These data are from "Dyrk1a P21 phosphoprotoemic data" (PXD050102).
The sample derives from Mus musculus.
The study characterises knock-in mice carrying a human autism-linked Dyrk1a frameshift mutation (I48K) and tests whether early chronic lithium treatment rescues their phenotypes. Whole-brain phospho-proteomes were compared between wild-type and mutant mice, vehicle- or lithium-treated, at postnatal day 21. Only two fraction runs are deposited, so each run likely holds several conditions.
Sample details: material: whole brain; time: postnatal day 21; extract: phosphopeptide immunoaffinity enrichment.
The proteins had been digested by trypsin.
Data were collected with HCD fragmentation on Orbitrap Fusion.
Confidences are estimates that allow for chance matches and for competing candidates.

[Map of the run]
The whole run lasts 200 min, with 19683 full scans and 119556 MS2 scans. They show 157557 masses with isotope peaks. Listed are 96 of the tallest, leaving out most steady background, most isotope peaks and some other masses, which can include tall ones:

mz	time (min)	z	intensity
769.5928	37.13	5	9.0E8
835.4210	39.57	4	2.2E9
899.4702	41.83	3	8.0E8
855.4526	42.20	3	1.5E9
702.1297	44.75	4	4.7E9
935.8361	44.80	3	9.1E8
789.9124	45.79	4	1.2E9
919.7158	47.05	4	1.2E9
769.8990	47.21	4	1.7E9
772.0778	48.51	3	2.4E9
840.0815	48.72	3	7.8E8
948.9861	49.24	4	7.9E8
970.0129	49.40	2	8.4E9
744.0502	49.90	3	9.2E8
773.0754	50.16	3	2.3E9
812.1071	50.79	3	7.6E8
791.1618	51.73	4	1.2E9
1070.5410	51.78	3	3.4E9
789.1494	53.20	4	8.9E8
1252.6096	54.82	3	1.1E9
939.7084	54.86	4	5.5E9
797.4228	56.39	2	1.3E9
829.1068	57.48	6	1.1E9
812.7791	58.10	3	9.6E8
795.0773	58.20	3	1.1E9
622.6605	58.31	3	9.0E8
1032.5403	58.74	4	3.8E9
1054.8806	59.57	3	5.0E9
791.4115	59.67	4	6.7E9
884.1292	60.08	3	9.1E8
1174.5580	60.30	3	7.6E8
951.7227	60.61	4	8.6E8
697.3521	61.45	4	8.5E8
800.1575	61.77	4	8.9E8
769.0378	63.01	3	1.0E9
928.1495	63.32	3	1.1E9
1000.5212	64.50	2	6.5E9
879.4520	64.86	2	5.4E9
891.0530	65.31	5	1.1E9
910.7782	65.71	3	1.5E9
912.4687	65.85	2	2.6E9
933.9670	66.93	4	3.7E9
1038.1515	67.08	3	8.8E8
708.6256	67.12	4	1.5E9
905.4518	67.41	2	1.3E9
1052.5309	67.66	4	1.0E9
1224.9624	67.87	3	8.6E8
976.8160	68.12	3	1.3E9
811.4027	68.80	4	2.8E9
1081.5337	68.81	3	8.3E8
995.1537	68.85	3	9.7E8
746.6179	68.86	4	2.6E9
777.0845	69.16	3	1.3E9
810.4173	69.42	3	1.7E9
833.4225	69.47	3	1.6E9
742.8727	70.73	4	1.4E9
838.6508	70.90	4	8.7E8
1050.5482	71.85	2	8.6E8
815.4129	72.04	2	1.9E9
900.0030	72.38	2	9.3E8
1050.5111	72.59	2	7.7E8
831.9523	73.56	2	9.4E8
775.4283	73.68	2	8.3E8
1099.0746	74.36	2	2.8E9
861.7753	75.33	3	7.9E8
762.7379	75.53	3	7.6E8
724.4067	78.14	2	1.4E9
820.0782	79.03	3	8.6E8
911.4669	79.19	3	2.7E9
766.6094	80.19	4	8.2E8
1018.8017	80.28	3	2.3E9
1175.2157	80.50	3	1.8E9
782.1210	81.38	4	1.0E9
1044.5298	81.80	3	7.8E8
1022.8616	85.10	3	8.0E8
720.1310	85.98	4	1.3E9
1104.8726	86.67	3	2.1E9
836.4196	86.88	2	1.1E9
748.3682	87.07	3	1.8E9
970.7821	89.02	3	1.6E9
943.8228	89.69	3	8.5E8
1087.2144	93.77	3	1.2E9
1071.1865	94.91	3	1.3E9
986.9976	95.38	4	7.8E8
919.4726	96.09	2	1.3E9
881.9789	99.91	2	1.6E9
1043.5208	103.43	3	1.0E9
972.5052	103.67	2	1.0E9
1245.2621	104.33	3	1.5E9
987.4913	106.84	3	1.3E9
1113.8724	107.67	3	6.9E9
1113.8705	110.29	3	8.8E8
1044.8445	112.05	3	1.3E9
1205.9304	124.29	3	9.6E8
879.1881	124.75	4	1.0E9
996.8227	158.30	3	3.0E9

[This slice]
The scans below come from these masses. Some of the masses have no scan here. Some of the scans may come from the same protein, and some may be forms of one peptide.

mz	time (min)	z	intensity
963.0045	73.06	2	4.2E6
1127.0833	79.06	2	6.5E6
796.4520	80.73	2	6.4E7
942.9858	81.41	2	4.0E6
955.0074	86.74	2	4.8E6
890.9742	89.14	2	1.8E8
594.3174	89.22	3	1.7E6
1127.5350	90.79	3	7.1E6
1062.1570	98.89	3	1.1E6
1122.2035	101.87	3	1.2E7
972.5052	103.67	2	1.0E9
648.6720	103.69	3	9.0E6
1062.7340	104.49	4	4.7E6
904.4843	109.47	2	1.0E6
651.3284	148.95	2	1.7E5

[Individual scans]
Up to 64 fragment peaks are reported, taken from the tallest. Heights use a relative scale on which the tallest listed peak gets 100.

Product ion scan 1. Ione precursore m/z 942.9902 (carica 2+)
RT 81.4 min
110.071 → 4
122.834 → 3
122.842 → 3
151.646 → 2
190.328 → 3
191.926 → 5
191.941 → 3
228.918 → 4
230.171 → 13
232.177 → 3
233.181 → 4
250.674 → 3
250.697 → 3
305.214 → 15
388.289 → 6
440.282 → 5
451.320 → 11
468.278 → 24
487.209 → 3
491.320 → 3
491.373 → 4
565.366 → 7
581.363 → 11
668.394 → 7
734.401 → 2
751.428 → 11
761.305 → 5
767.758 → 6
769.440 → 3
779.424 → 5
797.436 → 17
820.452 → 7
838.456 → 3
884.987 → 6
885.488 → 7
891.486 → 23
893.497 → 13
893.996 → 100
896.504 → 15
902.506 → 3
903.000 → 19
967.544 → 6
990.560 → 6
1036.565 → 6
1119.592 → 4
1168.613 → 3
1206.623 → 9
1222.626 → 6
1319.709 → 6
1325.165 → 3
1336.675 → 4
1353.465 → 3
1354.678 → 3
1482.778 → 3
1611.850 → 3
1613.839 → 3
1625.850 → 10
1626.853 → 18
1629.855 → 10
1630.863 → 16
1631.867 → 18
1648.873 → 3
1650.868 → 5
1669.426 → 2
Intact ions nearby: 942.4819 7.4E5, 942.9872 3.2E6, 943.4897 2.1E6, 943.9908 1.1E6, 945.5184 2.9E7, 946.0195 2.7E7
Peak labels: 305.214 cleaved tag; 440.282 a1; 451.320 y1; 468.278 b1; 565.366 y2; 581.363 b2; 668.394 b3; 734.401 y4-NH3; 751.428 y4; 769.440 a4; 779.424 b4-H2O; 797.436 b4; 820.452 y5-H3PO4; 891.486 y6-H3PO4; 893.996 prec-H3PO4 2+; 896.504 b5; 967.544 b6; 990.560 y7-H3PO4; 1036.565 b7-H3PO4; 1119.592 y8-H3PO4; 1206.623 y9-H3PO4; 1222.626 b9-H3PO4; 1319.709 y10-H3PO4; 1336.675 b10-H3PO4
Candidate sequences:
#1 (tmtpro)-YLSEVAS(ph)GENK(tmtpro), 0.99
Protein: 14-3-3 protein beta/alpha (Ywhab, Q9CQV8)

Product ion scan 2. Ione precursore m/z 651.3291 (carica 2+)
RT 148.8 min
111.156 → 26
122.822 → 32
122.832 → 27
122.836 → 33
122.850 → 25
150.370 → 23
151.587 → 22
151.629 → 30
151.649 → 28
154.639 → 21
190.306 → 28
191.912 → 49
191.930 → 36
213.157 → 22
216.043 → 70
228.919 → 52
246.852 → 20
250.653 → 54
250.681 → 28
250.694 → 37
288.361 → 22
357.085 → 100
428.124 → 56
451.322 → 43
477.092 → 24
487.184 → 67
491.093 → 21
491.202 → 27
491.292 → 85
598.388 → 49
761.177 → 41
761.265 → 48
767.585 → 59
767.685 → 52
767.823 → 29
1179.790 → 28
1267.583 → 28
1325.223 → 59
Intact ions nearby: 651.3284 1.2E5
Peak labels: 216.043 immonium Y(ph); 357.085 b2; 428.124 b3; 451.322 y1; 598.388 y2
Candidate sequences:
#1 (ac)-AY(ph)AYLFK(tmtpro), 0.99
Protein: Ras-related protein Rab-2A (Rab2a, P53994)

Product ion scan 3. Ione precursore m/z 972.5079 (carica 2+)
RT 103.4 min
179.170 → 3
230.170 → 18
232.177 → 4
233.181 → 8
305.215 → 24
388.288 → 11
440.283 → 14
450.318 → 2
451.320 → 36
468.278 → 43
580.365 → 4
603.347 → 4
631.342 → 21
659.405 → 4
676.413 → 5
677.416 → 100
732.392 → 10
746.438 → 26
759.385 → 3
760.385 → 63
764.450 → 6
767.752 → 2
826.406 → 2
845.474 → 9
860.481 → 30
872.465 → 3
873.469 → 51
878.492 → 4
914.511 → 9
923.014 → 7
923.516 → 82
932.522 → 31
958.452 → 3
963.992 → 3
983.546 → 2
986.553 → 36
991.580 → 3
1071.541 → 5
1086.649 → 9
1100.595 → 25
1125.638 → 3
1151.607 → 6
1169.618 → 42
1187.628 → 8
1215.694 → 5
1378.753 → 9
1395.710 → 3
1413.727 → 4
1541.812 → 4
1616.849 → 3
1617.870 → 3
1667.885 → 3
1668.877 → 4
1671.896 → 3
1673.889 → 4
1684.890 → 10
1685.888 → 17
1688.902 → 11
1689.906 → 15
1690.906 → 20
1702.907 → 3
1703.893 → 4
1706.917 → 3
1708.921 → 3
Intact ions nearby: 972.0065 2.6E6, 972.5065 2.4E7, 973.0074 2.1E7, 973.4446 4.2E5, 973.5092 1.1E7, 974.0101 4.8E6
Peak labels: 305.215 cleaved tag; 440.283 a1; 451.320 y1; 468.278 b1; 580.365 y2; 603.347 a2; 631.342 b2; 659.405 y3-H2O; 677.416 y3; 732.392 a3; 746.438 y4-H3PO4; 760.385 b3; 826.406 y4-H2O; 845.474 a4; 860.481 y5-H3PO4; 873.469 b4; 923.516 prec-H3PO4 2+; 958.452 y5; 963.992 prec-NH3 2+; 986.553 b5; 1071.541 y6; 1086.649 y7-H3PO4; 1100.595 b6; 1169.618 b7-H3PO4; 1215.694 y8-H3PO4; 1378.753 y9-H3PO4; 1395.710 b9-H3PO4
Candidate sequences:
#1 (tmtpro)-YYEILNS(ph)PEK(tmtpro), 0.99
Protein: 14-3-3 protein beta/alpha (Ywhab, Q9CQV8) (or a close relative)

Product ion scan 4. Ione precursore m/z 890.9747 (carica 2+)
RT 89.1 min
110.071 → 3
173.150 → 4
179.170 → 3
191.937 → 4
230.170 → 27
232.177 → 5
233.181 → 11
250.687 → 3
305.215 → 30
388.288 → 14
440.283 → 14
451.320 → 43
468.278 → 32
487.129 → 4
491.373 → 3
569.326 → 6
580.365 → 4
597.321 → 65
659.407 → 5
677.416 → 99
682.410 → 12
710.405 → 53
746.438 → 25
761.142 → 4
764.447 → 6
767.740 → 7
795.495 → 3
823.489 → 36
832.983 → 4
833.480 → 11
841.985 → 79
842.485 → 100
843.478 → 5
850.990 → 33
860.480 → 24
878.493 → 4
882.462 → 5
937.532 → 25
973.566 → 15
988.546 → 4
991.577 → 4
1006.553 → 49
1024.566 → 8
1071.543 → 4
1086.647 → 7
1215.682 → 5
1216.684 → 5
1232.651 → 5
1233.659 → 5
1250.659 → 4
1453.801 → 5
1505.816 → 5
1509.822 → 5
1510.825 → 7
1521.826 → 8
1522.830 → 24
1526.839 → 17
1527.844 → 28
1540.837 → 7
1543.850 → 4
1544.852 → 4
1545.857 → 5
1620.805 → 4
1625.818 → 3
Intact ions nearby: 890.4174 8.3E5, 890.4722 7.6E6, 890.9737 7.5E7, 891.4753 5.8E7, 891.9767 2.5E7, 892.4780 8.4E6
Against scan 3, this peptide measures about 163.07 Da lighter. Recurring here: that scan's b1, y1, y2, y3 and y6. Moved by the same mass: scan 3's b3 to 597.321 (b2 here), b4 to 710.405 (b3 here), b5 to 823.489 (b4 here), b6 to 937.532 (b5 here).
Peak labels: 305.215 cleaved tag; 440.283 a1; 451.320 y1; 468.278 b1; 569.326 a2; 580.365 y2; 597.321 b2; 659.407 y3-H2O; 677.416 y3; 682.410 a3; 710.405 b3; 746.438 y4-H3PO4; 795.495 a4; 823.489 b4; 841.985 prec-H3PO4 2+; 842.485 prec-H3PO4 2+ 13C; 860.480 y5-H3PO4; 882.462 prec-NH3 2+; 937.532 b5; 973.566 y6-H3PO4; 1006.553 b6-H3PO4; 1071.543 y6; 1086.647 y7-H3PO4; 1215.682 y8-H3PO4; 1216.684 y8-H3PO4 13C; 1232.651 b8-H3PO4; 1233.659 b8-H3PO4 13C
Candidate sequences:
#1 (tmtpro)-YEILNS(ph)PEK(tmtpro), 0.99
Protein: 14-3-3 protein beta/alpha (Ywhab, Q9CQV8) (or a close relative)

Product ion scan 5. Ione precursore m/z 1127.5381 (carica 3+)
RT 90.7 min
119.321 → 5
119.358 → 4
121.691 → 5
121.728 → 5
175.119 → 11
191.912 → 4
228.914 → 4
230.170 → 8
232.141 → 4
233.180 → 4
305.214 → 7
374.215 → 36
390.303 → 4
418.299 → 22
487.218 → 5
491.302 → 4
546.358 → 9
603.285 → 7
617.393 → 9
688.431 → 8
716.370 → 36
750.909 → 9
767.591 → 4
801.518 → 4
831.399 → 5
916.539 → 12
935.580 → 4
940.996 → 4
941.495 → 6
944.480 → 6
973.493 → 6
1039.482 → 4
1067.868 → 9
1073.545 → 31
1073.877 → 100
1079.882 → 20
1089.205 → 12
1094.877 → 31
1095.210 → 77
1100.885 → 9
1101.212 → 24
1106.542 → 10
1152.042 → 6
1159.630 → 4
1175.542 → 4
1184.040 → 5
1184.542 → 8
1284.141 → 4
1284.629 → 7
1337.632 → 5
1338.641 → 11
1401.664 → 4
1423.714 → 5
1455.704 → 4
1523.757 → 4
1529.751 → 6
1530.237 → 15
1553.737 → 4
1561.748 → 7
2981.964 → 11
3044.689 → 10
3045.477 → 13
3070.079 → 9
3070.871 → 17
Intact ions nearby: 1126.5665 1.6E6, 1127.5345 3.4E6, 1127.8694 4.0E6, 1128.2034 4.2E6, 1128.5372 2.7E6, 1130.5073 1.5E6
Peak labels: 175.119 y1; 232.141 y2; 305.214 cleaved tag; 374.215 y4; 390.303 a1; 418.299 b1; 546.358 b2; 603.285 y7; 617.393 b3; 688.431 b4; 716.370 y8; 750.909 b12 2+; 801.518 b5; 831.399 y9; 916.539 b6; 944.480 y10; 1094.877 prec-H3PO4 3+; 1095.210 prec-H3PO4 3+ 13C; 1159.630 b8; 1184.040 y25-H3PO4 2+; 1184.542 y25-H3PO4 2+ 13C; 1284.141 b23-H3PO4 2+; 1338.641 y15-H3PO4
Candidate sequences:
#1 (tmtpro)-LQAALDNEAGGRPAM(ox)EPGNGS(ph)LDLGGDAAGR, 0.99
Protein: Heterogeneous nuclear ribonucleoprotein U (Hnrnpu, Q8VEK3)

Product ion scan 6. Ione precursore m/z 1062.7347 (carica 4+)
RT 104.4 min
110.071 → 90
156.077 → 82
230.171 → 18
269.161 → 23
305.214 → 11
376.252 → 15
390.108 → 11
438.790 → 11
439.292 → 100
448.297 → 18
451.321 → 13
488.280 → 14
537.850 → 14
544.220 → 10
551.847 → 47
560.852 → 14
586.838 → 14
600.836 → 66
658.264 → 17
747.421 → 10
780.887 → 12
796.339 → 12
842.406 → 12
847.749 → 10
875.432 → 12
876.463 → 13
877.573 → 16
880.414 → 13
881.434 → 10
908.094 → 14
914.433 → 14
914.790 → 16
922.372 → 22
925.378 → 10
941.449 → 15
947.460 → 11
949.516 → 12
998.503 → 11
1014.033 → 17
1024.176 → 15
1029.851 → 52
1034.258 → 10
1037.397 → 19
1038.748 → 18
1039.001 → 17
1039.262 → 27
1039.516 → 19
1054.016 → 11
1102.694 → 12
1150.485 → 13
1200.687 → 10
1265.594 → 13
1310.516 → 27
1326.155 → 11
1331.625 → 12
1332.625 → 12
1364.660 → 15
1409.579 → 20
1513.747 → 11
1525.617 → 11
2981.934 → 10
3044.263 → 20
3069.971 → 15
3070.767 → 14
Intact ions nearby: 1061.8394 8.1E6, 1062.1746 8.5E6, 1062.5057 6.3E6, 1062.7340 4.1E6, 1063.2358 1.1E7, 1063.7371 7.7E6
Peak labels: 110.071 immonium H; 156.077 y1; 269.161 y2; 305.214 cleaved tag; 376.252 b1; 390.108 int. NC(cam)D; 439.292 b3-H3PO4 2+; 488.280 b3 2+; 544.220 y4; 551.847 b5-H3PO4 2+; 600.836 b5 2+; 658.264 y5; 747.421 b8 2+; 876.463 b10 2+; 877.573 b3-H3PO4; 880.414 b17 3+; 922.372 y7; 949.516 b12-H3PO4 2+; 998.503 b12 2+; 1014.033 b13-H3PO4 2+; 1037.397 y8; 1054.016 b13-H2O 2+; 1102.694 b5-H3PO4; 1150.485 y9; 1310.516 y10; 1409.579 y11
Candidate sequences:
#1 (tmtpro)-AK(tmtpro)S(ph)PQPPVEEEDEHFDDTVVC(cam)LDTYNC(cam)DLH, 0.99
Protein: Heterogeneous nuclear ribonucleoprotein U (Hnrnpu, Q8VEK3)

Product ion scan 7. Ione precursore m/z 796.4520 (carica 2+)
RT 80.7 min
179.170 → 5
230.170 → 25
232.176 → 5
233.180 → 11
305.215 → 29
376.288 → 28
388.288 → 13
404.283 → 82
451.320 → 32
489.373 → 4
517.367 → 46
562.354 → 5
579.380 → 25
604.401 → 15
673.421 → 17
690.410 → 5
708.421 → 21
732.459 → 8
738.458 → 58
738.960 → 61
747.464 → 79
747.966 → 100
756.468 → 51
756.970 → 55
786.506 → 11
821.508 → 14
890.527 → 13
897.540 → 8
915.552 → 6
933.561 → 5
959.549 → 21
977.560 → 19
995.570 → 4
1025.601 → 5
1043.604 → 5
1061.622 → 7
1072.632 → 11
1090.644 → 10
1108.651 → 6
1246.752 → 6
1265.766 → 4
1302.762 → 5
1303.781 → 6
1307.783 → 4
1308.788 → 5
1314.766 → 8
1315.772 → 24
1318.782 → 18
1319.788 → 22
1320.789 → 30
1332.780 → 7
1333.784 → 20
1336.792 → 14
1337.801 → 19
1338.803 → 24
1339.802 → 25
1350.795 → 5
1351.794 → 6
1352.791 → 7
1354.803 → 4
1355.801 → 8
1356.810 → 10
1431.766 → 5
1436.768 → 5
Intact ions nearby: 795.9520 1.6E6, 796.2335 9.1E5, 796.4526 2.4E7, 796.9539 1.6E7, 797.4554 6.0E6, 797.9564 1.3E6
Peak labels: 305.215 cleaved tag; 376.288 a1; 404.283 b1; 451.320 y1; 489.373 a2; 517.367 b2; 562.354 y2-NH3; 579.380 y2; 604.401 b3; 673.421 b4-H3PO4; 690.410 y3-H2O; 708.421 y3; 747.464 prec-H3PO4 2+; 747.966 prec-H3PO4 2+ 13C; 786.506 b5-H3PO4; 821.508 y4; 890.527 y5-H3PO4; 915.552 b6-H3PO4; 977.560 y6-H3PO4; 1043.604 b7-H3PO4; 1090.644 y7-H3PO4
Candidate sequences:
#1 (tmtpro)-VISS(ph)IEQK(tmtpro), 0.90
#2 (tmtpro)-VLSS(ph)IEQK(tmtpro), 0.10
Leucine and isoleucine cannot be told apart here.
Protein: 14-3-3 protein beta/alpha (Ywhab, Q9CQV8) (or a close relative)

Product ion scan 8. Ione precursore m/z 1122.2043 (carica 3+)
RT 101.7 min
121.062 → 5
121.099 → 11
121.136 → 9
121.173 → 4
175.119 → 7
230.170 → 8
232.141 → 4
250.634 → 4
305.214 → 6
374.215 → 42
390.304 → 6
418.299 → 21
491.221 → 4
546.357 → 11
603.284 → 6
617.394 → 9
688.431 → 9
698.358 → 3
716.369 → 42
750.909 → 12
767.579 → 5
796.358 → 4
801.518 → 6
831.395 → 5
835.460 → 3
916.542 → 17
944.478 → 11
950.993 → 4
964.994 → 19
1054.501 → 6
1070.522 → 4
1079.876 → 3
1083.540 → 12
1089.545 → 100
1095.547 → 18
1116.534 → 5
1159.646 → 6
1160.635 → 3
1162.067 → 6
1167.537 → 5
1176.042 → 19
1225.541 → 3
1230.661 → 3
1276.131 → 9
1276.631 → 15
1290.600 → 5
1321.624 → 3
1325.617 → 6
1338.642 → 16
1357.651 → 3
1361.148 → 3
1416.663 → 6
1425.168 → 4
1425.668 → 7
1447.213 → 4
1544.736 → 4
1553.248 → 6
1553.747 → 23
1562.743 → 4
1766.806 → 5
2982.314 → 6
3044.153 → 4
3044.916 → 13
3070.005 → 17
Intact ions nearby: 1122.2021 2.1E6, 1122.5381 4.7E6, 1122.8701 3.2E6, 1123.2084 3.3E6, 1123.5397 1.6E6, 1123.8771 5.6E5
Against scan 5, this peptide measures about 16.00 Da lighter. The peaks in common include scan 5's b12 2+, y1, y2, y4, y7, y8, y9 and y10.
Peak labels: 175.119 y1; 232.141 y2; 305.214 cleaved tag; 374.215 y4; 390.304 a1; 418.299 b1; 546.357 b2; 603.284 y7; 617.394 b3; 688.431 b4; 698.358 y8-H2O; 716.369 y8; 750.909 b12 2+; 801.518 b5; 831.395 y9; 916.542 b6; 944.478 y10; 964.994 b16 2+; 1054.501 y23-H3PO4 2+; 1070.522 y12-H3PO4; 1089.545 prec-H3PO4 3+; 1116.534 prec-NH3 3+; 1162.067 b21-H3PO4 2+; 1176.042 y25-H3PO4 2+; 1230.661 b9; 1276.131 b23-H3PO4 2+; 1276.631 b23-H3PO4 2+ 13C; 1325.617 y28-H3PO4 2+; 1338.642 y15-H3PO4; 1425.168 y30-H3PO4 2+; 1425.668 y30-H3PO4 2+ 13C; 1447.213 b27-H3PO4 2+; 1766.806 y19-H3PO4
Candidate sequences:
#1 (tmtpro)-LQAALDNEAGGRPAMEPGNGS(ph)LDLGGDAAGR, 0.99
Protein: Heterogeneous nuclear ribonucleoprotein U (Hnrnpu, Q8VEK3)

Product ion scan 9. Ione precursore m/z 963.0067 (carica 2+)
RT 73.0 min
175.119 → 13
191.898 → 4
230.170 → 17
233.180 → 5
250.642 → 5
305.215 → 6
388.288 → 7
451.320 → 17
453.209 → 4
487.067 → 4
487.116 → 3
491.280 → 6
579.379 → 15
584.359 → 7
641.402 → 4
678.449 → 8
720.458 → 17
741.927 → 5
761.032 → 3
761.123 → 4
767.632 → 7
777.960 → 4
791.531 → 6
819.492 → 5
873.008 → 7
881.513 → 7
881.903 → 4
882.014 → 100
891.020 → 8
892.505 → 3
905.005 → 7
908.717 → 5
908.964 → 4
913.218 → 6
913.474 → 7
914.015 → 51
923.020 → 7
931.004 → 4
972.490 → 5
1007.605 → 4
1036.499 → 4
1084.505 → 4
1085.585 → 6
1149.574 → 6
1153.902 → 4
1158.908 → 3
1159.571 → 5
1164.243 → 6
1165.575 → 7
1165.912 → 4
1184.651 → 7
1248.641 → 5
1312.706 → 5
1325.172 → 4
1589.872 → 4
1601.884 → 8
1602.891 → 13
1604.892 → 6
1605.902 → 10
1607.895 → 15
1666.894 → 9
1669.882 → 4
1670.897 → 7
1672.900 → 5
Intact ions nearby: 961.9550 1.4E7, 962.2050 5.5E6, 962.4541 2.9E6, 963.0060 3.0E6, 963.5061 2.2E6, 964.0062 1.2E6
Peak labels: 305.215 cleaved tag; 451.320 y1; 579.379 y2; 678.449 y3; 720.458 y7 2+; 791.531 y4; 914.015 prec-H3PO4 2+; 931.004 prec-CH4SO 2+; 1007.605 y6; 1036.499 b6-H3PO4; 1149.574 b7-H3PO4; 1248.641 b8-H3PO4
Candidate sequences:
#1 (ac)-T(ph)M(ox)DK(tmtpro)SELVQK(tmtpro), 0.99
Protein: 14-3-3 protein beta/alpha (Ywhab, Q9CQV8)

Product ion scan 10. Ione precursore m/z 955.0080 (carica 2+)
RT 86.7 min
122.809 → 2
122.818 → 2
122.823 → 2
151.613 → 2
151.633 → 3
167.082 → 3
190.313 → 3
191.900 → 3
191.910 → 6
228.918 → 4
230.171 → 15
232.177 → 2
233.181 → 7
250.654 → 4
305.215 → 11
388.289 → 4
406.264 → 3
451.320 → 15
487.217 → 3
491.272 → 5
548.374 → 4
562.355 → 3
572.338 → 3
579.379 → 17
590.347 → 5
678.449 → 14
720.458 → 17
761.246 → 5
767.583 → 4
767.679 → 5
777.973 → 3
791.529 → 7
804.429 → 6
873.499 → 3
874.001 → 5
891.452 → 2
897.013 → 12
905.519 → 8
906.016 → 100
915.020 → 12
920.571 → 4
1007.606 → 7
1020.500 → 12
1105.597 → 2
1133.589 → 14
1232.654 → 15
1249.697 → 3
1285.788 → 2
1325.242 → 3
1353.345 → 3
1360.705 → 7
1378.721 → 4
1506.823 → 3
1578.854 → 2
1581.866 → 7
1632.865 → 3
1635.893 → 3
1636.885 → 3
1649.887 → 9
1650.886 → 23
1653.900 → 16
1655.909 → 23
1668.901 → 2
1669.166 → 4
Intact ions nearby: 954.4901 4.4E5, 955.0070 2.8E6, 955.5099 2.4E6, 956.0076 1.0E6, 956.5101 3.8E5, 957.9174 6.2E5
Against scan 9, this peptide measures about 16.00 Da lighter. The peaks in common include that scan's y1, y2, y3, y4, y6 and y7 2+.
Peak labels: 305.215 cleaved tag; 451.320 y1; 562.355 y2-NH3; 579.379 y2; 678.449 y3; 720.458 y7 2+; 777.973 y8 2+; 791.529 y4; 804.429 b4-H3PO4; 891.452 b5-H3PO4; 906.016 prec-H3PO4 2+; 920.571 y5; 1007.606 y6; 1020.500 b6-H3PO4; 1133.589 b7-H3PO4; 1232.654 b8-H3PO4; 1360.705 b9-H3PO4
Candidate sequences:
#1 (ac)-T(ph)MDK(tmtpro)SELVQK(tmtpro), 0.99
Protein: 14-3-3 protein beta/alpha (Ywhab, Q9CQV8)

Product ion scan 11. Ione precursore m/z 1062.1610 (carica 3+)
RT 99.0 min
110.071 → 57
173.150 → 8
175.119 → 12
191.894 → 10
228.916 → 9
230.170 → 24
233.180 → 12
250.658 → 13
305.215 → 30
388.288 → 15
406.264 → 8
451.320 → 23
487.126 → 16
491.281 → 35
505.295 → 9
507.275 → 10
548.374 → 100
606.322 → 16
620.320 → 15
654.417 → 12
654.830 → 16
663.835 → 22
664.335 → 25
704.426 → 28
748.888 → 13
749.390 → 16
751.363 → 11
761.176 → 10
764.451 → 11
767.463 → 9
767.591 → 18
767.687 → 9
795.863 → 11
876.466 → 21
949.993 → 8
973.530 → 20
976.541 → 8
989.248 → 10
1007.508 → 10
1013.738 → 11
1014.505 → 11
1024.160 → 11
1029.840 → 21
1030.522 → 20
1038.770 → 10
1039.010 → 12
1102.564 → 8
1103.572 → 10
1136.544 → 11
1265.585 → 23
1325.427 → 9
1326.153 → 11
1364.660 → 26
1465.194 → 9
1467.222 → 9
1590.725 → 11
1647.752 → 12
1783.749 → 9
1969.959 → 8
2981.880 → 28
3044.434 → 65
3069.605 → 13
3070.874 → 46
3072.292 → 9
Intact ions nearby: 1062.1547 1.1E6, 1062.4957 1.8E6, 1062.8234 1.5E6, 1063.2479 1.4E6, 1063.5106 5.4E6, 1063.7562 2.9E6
Peak labels: 110.071 immonium H; 175.119 y1; 305.215 cleaved tag; 548.374 a3; 620.320 b9 2+; 654.830 b10-H2O 2+; 663.835 b10 2+; 664.335 b10 2+ 13C; 704.426 b4; 748.888 b12 2+; 749.390 b12 2+ 13C; 795.863 y15-H3PO4 2+; 973.530 b7; 1102.564 b8; 1103.572 b8 13C; 1590.725 y15-H3PO4; 1647.752 y16-H3PO4
Candidate sequences:
#1 (tmtpro)-LTGQPGDEHSLGPPSSSC(cam)GS(ph)LTESLMR, 0.20
#2 (tmtpro)-LTGQPGDEHSLGPPSSS(ph)C(cam)GSLTESLMR, 0.15
#3 (tmtpro)-LTGQPGDEHSLGPPSS(ph)SC(cam)GSLTESLMR, 0.15
#4 (tmtpro)-LTGQPGDEHSLGPPS(ph)SSC(cam)GSLTESLMR, 0.15
These differ only in where the modification sits.
Protein: A-kinase anchor protein 9 (Akap9, Q70FJ1), if the peptide is right

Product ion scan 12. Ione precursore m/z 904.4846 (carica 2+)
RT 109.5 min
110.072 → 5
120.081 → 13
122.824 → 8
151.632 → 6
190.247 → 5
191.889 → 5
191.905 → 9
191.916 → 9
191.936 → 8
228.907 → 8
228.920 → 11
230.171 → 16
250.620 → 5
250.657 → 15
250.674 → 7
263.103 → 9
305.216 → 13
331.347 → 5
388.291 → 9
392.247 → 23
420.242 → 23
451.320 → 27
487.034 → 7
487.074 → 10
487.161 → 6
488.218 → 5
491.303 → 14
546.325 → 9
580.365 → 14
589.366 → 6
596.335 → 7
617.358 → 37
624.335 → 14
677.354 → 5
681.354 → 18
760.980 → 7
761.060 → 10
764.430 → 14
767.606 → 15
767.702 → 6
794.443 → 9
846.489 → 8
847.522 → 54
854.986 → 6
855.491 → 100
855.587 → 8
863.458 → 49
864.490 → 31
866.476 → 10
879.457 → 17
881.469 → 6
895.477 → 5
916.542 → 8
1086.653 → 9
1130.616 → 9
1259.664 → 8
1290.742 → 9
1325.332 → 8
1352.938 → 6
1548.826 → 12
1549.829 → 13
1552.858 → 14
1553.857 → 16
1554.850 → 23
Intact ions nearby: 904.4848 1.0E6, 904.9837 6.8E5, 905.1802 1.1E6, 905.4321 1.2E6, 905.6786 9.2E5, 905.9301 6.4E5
Peak labels: 120.081 immonium F; 305.216 cleaved tag; 392.247 a1; 420.242 b1; 451.320 y1; 580.365 y2; 596.335 a3; 617.358 y9-H3PO4 2+; 624.335 b3; 681.354 b4; 794.443 b5; 847.522 y5; 855.491 prec-H3PO4 2+; 863.458 b6-H3PO4; 895.477 prec-H2O 2+; 916.542 y6-H3PO4; 1086.653 y8-H3PO4; 1130.616 b9-H3PO4; 1259.664 b10-H3PO4; 1290.742 y10-H3PO4
Candidate sequences:
#1 (tmtpro)-DGFGLS(ph)PGIEK(tmtpro), 0.99
Protein: A-kinase anchor protein 9 (Akap9, Q70FJ1)

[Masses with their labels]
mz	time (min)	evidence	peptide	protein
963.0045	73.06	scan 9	(ac)-T(ph)M(ox)DK(tmtpro)SELVQK(tmtpro)	Ywhab
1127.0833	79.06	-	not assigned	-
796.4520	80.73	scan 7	(tmtpro)-VISS(ph)IEQK(tmtpro)	Ywhab (or a close relative)
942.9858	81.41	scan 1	(tmtpro)-YLSEVAS(ph)GENK(tmtpro)	Ywhab
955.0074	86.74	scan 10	(ac)-T(ph)MDK(tmtpro)SELVQK(tmtpro)	Ywhab
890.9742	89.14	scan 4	(tmtpro)-YEILNS(ph)PEK(tmtpro)	Ywhab (or a close relative)
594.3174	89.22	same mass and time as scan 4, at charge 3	(tmtpro)-YEILNS(ph)PEK(tmtpro)	Ywhab (or a close relative)
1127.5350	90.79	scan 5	(tmtpro)-LQAALDNEAGGRPAM(ox)EPGNGS(ph)LDLGGDAAGR	Hnrnpu
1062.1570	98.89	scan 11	(tmtpro)-LTGQPGDEHSLGPPSSSC(cam)GS(ph)LTESLMR (only a guess)	Akap9, if the peptide is right
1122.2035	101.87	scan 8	(tmtpro)-LQAALDNEAGGRPAMEPGNGS(ph)LDLGGDAAGR	Hnrnpu
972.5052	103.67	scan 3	(tmtpro)-YYEILNS(ph)PEK(tmtpro)	Ywhab (or a close relative)
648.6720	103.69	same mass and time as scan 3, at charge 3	(tmtpro)-YYEILNS(ph)PEK(tmtpro)	Ywhab (or a close relative)
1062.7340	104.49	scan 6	(tmtpro)-AK(tmtpro)S(ph)PQPPVEEEDEHFDDTVVC(cam)LDTYNC(cam)DLH	Hnrnpu
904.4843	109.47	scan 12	(tmtpro)-DGFGLS(ph)PGIEK(tmtpro)	Akap9
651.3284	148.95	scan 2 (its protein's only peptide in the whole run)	(ac)-AY(ph)AYLFK(tmtpro)	Rab2a (rests on one peptide)

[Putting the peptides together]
- Scans 1, 3, 4, 7, 9 and 10: 5 peptides of 14-3-3 protein beta/alpha (Ywhab, Q9CQV8). These scans cover residues 2-11, 63-70, 130-140 and 180-189 of its 246 residues. 3 of the peptides could also come from a close relative.
- Scans 5, 6 and 8: 2 peptides of Heterogeneous nuclear ribonucleoprotein U (Hnrnpu, Q8VEK3). These scans cover residues 38-68 and 245-274 of its 800 residues.